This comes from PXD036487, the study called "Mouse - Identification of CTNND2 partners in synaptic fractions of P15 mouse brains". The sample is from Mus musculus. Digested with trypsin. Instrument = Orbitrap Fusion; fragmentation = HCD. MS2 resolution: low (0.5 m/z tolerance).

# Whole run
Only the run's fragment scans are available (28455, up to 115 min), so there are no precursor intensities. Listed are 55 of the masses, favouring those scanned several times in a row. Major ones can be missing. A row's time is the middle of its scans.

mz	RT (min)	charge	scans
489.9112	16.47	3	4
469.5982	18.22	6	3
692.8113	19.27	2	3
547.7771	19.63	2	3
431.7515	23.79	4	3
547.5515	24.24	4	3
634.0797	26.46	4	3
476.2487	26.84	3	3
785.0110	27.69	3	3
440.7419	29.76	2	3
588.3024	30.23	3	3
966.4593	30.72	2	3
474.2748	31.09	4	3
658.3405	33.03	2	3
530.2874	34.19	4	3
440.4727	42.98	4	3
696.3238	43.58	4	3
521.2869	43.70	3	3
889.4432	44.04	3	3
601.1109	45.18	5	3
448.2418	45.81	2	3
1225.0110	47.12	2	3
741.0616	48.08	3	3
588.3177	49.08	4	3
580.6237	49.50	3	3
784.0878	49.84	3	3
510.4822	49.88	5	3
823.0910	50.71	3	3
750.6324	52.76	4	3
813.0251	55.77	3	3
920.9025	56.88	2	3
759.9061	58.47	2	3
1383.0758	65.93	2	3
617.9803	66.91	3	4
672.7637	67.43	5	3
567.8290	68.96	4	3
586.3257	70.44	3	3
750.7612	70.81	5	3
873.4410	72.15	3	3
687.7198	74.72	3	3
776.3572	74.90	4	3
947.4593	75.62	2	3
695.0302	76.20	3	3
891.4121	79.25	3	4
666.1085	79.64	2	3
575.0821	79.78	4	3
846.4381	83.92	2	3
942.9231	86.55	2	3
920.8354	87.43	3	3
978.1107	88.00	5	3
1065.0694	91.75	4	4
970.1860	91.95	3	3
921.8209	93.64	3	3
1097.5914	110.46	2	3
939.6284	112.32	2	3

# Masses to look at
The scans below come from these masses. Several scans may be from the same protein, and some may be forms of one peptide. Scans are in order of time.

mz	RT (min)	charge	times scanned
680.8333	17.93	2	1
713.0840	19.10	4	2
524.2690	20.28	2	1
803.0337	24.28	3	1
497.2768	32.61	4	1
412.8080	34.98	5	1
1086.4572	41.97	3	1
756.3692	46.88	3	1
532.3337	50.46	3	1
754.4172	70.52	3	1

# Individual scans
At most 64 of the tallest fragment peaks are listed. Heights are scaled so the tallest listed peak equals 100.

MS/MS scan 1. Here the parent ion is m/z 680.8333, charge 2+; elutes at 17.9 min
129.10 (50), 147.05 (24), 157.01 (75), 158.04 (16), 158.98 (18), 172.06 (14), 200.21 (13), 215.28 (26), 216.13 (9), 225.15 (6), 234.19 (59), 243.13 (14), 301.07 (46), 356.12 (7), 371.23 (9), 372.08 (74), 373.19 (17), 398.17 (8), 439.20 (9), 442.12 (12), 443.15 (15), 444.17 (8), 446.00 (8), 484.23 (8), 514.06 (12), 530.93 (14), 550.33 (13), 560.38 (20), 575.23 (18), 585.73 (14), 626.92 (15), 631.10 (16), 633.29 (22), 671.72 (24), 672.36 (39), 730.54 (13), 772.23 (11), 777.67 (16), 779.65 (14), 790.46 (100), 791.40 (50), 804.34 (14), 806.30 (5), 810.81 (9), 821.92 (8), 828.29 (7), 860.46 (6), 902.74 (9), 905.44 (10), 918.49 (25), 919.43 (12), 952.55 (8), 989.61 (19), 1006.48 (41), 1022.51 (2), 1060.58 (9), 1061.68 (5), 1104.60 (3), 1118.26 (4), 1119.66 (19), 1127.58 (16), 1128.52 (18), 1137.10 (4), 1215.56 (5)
ID: QNEASYLRDHK (leaning, 65%)
Fragment ions: y1 at 147.05, y7 at 918.49, y8 at 989.61, b2 at 243.13, b3 at 372.08, b4 at 443.15, b7 at 806.30, y1-H2O at 129.10, y10-NH3 at 1215.56, b2-H2O at 225.15, b9-NH3 at 1060.58, a2 at 215.28, prec-H2O^2 at 671.72, b3 iso1 at 373.19, y7 iso1 at 919.43, b9-NH3 iso1 at 1061.68

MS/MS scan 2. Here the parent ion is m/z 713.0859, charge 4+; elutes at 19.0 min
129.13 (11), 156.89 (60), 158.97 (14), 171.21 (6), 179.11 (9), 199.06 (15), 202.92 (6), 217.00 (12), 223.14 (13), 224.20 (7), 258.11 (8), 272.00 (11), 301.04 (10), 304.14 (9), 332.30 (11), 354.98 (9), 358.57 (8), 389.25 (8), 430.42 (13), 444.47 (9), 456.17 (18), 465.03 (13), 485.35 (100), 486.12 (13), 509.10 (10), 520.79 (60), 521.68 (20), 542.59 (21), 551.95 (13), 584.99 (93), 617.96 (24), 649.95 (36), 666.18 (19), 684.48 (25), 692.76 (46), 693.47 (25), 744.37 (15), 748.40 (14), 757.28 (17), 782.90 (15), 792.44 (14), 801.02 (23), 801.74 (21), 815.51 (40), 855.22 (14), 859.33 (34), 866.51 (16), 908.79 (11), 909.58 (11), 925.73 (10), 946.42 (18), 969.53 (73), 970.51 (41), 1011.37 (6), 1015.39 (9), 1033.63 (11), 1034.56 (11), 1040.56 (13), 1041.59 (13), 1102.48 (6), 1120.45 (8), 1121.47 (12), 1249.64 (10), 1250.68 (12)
ID: GTQRSDVDSSSESESEGAAPSTPRVQGK (confident, 99%)
Fragment ions: y3 at 332.30, y6 at 684.48, y9 at 969.53, y9^2 at 485.35, y10 at 1040.56, y10^2 at 520.79, y12^2 at 584.99, y14^2 at 692.76, y15^2 at 757.28, y16^2 at 801.02, y18^2 at 908.79, y25^3 at 855.22, b2 at 158.97, b7 at 744.37, b8 at 859.33, b8^2 at 430.42, b9 at 946.42, b11 at 1120.45, b12 at 1249.64, y1-H2O at 129.13, y15-H2O^2 at 748.40, b10-H2O at 1015.39, b11-H2O at 1102.48, b25-H2O^2 at 1250.68, y9 iso1 at 970.51

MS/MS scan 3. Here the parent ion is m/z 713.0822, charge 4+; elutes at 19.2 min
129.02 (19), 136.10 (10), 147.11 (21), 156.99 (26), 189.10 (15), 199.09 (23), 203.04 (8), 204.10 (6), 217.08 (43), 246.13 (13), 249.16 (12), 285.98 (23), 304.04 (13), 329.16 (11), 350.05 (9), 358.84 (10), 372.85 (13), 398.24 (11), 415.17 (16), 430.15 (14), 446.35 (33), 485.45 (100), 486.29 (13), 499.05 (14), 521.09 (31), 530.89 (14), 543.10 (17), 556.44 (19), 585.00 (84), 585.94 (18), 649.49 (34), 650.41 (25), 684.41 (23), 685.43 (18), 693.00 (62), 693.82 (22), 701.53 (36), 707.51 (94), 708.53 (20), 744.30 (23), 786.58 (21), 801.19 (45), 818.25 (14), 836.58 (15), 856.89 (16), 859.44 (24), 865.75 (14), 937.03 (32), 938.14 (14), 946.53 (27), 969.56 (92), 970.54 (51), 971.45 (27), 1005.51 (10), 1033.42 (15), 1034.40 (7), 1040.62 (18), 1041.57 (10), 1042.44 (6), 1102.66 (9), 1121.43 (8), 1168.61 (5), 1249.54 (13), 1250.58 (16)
The same precursor as scan 2 and at about the same time. Recurring here: scan 2's y6, y9, y9^2, y10, y10^2, y12^2, y14^2 and y16^2.
ID: GTQRSDVDSSSESESEGAAPSTPRVQGK (confident, 99%)
Fragment ions: y1 at 147.11, y6 at 684.41, y9 at 969.56, y9^2 at 485.45, y10 at 1040.62, y10^2 at 521.09, y11^2 at 556.44, y12 at 1168.61, y12^2 at 585.00, y13^2 at 649.49, y14^2 at 693.00, y16^2 at 801.19, y17^2 at 865.75, b7 at 744.30, b7^2 at 372.85, b8 at 859.44, b8^2 at 430.15, b9 at 946.53, b10 at 1033.42, b12 at 1249.54, y1-H2O at 129.02, b25-H2O^2 at 1250.58, y9 iso1 at 970.54, b10 iso1 at 1034.40, y10 iso1 at 1041.57

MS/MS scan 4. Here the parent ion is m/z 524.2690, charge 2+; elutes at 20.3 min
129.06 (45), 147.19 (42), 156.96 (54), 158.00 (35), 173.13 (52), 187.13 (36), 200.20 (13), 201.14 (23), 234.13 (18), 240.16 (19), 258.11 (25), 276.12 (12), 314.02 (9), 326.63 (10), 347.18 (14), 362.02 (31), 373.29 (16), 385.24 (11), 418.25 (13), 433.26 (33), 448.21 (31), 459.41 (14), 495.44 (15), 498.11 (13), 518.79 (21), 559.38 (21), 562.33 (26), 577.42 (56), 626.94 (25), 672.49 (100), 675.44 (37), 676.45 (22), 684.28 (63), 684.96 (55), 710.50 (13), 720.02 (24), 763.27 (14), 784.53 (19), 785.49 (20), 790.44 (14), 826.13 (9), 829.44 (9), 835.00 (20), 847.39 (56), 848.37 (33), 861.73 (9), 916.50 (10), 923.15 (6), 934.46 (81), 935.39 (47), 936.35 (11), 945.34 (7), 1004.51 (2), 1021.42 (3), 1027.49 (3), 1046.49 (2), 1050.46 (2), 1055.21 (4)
ID: LSGDLEAGASK (confident, 99%)
Fragment ions: y1 at 147.19, y2 at 234.13, y4 at 362.02, y5 at 433.26, y6 at 562.33, y7 at 675.44, y8 at 790.44, y9 at 847.39, y10 at 934.46, b2 at 201.14, b3 at 258.11, b4 at 373.29, y1-H2O at 129.06, y9-H2O at 829.44, y10-H2O at 916.50, b3-H2O at 240.16, a2 at 173.13, y9 iso1 at 848.37, y10 iso1 at 935.39

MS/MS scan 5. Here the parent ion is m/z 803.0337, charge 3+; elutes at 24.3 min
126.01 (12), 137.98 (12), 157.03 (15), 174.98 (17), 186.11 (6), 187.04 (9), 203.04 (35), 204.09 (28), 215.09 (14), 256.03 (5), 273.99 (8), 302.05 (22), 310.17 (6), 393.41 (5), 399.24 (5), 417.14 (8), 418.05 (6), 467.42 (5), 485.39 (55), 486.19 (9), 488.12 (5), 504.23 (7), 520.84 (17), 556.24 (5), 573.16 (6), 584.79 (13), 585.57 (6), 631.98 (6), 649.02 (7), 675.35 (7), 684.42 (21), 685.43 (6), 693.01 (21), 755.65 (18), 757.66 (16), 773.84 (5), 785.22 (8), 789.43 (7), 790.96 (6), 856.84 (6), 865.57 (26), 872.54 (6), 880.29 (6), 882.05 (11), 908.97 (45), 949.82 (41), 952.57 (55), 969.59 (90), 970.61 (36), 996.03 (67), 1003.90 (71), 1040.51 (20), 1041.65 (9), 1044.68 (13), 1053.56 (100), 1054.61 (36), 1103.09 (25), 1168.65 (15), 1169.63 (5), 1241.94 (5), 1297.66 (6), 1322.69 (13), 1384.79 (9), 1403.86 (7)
Against scan 3, this peptide measures about 442.22 Da lighter. Shared peaks include that scan's y9, y9^2, y10, y10^2, y12, y12^2, y14^2 and y17^2. Moved by the same mass: that scan's b7 to 302.05 (b3 here), b8 to 417.14 (b4 here), b9 to 504.23 (b5 here).
ID: SDVDSSSESESEGAAPSTPRVQGK (confident, 99%)
Fragment ions: y2 at 204.09, y6 at 684.42, y7^2 at 393.41, y8 at 872.54, y9 at 969.59, y9^2 at 485.39, y10 at 1040.51, y10^2 at 520.84, y12 at 1168.65, y12^2 at 584.79, y13 at 1297.66, y14 at 1384.79, y14^2 at 693.01, y15^2 at 757.66, y17^2 at 865.57, y18^2 at 908.97, y19^2 at 952.57, y20^2 at 996.03, y21^2 at 1053.56, y22^2 at 1103.09, b2 at 203.04, b3 at 302.05, b4 at 417.14, b5 at 504.23, y2-H2O at 186.11, y2-NH3 at 187.04, y21-H2O^2 at 1044.68, b4-H2O at 399.24, b6-H2O at 573.16, b14-H2O^2 at 675.35, a2 at 174.98, y6 iso1 at 685.43, y9 iso1 at 970.61, y10 iso1 at 1041.65, y12 iso1 at 1169.63

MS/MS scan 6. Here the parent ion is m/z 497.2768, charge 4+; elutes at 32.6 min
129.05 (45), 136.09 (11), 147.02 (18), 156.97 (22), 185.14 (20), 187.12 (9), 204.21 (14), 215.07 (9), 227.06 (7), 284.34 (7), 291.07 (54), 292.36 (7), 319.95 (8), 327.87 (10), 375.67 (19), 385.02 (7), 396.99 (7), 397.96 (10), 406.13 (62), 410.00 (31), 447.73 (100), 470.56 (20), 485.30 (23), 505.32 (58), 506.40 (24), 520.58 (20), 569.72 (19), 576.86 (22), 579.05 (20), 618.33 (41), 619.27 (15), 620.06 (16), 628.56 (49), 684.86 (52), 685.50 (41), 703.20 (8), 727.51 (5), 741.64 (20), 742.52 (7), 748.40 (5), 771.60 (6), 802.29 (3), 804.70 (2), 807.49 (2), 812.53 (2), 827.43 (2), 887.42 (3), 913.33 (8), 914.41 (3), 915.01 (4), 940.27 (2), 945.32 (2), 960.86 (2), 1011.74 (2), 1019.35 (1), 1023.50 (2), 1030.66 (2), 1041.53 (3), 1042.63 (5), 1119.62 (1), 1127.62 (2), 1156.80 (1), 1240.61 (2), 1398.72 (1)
ID: TDSRDKPLKDVIIVDSGK (confident, 99%)
Fragment ions: y1 at 147.02, y2 at 204.21, y3 at 291.07, y4 at 406.13, y5 at 505.32, y6 at 618.33, y9 at 945.32, b6 at 703.20, b8 at 913.33, b9 at 1041.53, b10^2 at 579.05, b11^2 at 628.56, b12^2 at 684.86, b13^2 at 741.64, y1-H2O at 129.05, y2-NH3 at 187.12, y8-H2O at 812.53, b10-H2O^2 at 569.72, y5 iso1 at 506.40, y6 iso1 at 619.27, b8 iso1 at 914.41

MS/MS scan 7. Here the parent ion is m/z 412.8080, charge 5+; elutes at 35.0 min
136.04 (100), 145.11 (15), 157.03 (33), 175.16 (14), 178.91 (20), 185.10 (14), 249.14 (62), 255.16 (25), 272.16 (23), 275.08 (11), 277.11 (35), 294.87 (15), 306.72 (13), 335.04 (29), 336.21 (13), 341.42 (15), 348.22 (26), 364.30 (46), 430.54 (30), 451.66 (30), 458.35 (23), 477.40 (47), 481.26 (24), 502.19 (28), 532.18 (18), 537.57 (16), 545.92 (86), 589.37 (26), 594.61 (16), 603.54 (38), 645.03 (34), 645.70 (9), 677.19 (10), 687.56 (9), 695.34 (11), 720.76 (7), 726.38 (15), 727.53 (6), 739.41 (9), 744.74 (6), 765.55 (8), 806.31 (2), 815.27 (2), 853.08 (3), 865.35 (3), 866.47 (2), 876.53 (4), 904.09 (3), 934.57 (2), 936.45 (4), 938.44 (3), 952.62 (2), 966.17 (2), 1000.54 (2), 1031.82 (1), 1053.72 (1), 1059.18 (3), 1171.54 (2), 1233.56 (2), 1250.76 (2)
ID: YLATASTM[Oxidation]DHARHGFLPR (confident, 99%)
Fragment ions: y1 at 175.16, y2 at 272.16, y5 at 589.37, y6 at 726.38, y8^2 at 477.40, y9^2 at 545.92, y9^3 at 364.30, y10^2 at 603.54, y11^2 at 677.19, y11^3 at 451.66, b2 at 277.11, b3 at 348.22, y1-H2O at 157.03, y2-NH3 at 255.16, y8-NH3 at 936.45, b5-H2O at 502.19, a2 at 249.14, y4 or y14-H2O^3 at 532.18, immonium Y at 136.04

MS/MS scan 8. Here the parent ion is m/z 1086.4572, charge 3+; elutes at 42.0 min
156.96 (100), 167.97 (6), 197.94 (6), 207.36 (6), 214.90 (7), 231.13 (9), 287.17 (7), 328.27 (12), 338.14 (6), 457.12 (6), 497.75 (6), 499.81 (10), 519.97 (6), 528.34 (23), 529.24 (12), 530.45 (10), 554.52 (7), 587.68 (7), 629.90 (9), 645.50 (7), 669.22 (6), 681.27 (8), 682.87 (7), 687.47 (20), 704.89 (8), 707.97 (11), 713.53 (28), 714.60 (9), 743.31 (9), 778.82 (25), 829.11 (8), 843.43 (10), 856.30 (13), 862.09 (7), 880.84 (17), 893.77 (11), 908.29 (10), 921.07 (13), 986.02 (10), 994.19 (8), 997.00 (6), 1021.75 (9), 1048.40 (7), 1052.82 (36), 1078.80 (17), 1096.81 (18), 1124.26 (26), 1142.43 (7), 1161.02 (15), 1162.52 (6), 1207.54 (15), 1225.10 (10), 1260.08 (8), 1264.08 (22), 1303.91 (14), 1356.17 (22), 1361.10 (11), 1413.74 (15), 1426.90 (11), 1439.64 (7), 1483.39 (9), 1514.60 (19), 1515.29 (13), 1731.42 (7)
ID: TEDSDSSSEESDSDTEMPSAQDAISQPARGK (fairly confident, 90%)
Fragment ions: y5 at 528.34, y7 at 743.31, y8 at 856.30, y14^2 at 713.53, y15^2 at 778.82, y16^2 at 843.43, y17^2 at 893.77, y23^2 at 1225.10, y29^2 at 1514.60, b2 at 231.13, y19-H2O^2 at 986.02, y20^2 or y30^3 at 1052.82

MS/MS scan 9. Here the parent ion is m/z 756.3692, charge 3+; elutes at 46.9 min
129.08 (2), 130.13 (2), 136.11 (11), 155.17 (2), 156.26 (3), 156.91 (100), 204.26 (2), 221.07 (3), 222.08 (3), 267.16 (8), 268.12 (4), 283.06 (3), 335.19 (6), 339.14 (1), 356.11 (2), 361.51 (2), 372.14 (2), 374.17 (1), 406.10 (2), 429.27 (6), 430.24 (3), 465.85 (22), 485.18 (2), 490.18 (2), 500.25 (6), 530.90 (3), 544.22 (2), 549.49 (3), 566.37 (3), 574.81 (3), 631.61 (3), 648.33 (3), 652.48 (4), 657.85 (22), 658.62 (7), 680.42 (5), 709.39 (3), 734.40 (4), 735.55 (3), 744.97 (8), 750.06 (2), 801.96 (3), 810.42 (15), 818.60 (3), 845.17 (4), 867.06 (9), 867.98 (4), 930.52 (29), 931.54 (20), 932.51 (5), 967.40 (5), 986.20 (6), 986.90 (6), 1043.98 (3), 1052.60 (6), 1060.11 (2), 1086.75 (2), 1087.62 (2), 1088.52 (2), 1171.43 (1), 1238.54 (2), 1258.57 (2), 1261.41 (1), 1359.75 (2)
ID: YGNAELMETGDGVPVSSRVSAK (confident, 99%)
Fragment ions: y7 at 734.40, y9 at 930.52, y9^2 at 465.85, y13 at 1258.57, y14 at 1359.75, y14^2 at 680.42, y15^2 at 744.97, y16^2 at 810.42, y17^2 at 867.06, b2 at 221.07, b3 at 335.19, b6 at 648.33, b12 at 1238.54, y1-H2O at 129.08, immonium Y at 136.11

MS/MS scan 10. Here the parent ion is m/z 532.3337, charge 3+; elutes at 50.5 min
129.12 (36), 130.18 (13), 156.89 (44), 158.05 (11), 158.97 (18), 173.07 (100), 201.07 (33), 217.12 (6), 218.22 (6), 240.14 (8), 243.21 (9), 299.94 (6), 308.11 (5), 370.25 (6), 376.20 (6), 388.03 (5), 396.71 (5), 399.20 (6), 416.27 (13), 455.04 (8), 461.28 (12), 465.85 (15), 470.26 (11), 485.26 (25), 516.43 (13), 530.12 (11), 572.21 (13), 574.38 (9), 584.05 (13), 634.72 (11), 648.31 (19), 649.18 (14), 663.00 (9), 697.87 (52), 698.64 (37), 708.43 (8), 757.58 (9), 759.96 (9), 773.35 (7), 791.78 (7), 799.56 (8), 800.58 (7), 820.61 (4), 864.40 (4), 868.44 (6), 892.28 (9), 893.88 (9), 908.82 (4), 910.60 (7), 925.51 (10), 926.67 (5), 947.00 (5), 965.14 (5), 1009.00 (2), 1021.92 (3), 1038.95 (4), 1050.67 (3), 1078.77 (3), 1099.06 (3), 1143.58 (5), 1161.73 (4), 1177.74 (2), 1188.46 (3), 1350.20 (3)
ID: SIVEKIQAKLPGIAK (confident, 99%)
Fragment ions: y2 at 218.22, y4 at 388.03, y5 at 485.26, y8^2 at 399.20, y9 at 925.51, y11^2 at 584.05, y12^2 at 648.31, y13^2 at 697.87, y13^3 at 465.85, b2 at 201.07, y1-H2O at 129.12, y4-H2O at 370.25, a2 at 173.07, y5^2 or y7^3 at 243.21, y9 iso1 at 926.67

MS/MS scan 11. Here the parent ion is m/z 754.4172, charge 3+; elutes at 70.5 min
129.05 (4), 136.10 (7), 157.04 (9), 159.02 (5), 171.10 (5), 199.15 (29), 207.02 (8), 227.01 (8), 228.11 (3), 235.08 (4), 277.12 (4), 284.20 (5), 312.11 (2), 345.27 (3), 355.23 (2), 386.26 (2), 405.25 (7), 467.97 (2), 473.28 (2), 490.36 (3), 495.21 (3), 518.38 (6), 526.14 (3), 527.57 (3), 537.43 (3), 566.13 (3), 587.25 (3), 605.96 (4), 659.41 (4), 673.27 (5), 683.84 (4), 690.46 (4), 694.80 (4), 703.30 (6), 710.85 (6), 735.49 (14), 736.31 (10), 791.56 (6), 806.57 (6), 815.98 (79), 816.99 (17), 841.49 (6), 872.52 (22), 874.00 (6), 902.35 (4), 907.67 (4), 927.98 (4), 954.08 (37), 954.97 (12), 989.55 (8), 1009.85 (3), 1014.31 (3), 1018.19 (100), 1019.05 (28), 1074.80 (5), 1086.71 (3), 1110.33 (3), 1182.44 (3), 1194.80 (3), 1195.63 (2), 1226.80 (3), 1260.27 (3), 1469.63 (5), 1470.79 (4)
ID: LIGAYLPQPPRVDQALPQER (fairly confident, 90%)
Fragment ions: y7 at 841.49, y12^2 at 703.30, y14^2 at 815.98, y15^2 at 872.52, y16^2 at 954.08, y17^2 at 989.55, y18^2 at 1018.19, y19^2 at 1074.80, b3 at 284.20, b4 at 355.23, b5 at 518.38, y1-H2O at 157.04, a2 at 199.15, immonium Y at 136.10

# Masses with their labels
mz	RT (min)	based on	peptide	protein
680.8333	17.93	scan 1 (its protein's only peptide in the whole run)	QNEASYLRDHK (uncertain)	Myrip, if the peptide is right (rests on one peptide)
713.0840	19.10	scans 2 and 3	GTQRSDVDSSSESESEGAAPSTPRVQGK	Tcof1
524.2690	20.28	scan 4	LSGDLEAGASK	a variant or close relative of Tcof1
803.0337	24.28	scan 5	SDVDSSSESESEGAAPSTPRVQGK	Tcof1
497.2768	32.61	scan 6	TDSRDKPLKDVIIVDSGK	Ppib
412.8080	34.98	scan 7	YLATASTM[Oxidation]DHARHGFLPR	Mbp (or a close relative)
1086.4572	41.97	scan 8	TEDSDSSSEESDSDTEMPSAQDAISQPARGK	a variant or close relative of Tcof1
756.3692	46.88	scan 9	YGNAELMETGDGVPVSSRVSAK	Dip2c
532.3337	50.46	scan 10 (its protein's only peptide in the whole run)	SIVEKIQAKLPGIAK	Rtn3 (rests on one peptide)
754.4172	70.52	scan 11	LIGAYLPQPPRVDQALPQER	Dip2c

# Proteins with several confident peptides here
- Scans 2, 3, 4, 5 and 8: 4 peptides of Treacle protein (Tcof1, O08784) or of its close relatives.
- Scans 9 and 11: 2 peptides of Disco interacting protein 2 homolog C (Dip2c, E9PWR4). These scans cover residues 43-62 and 236-257 of its 1557 residues.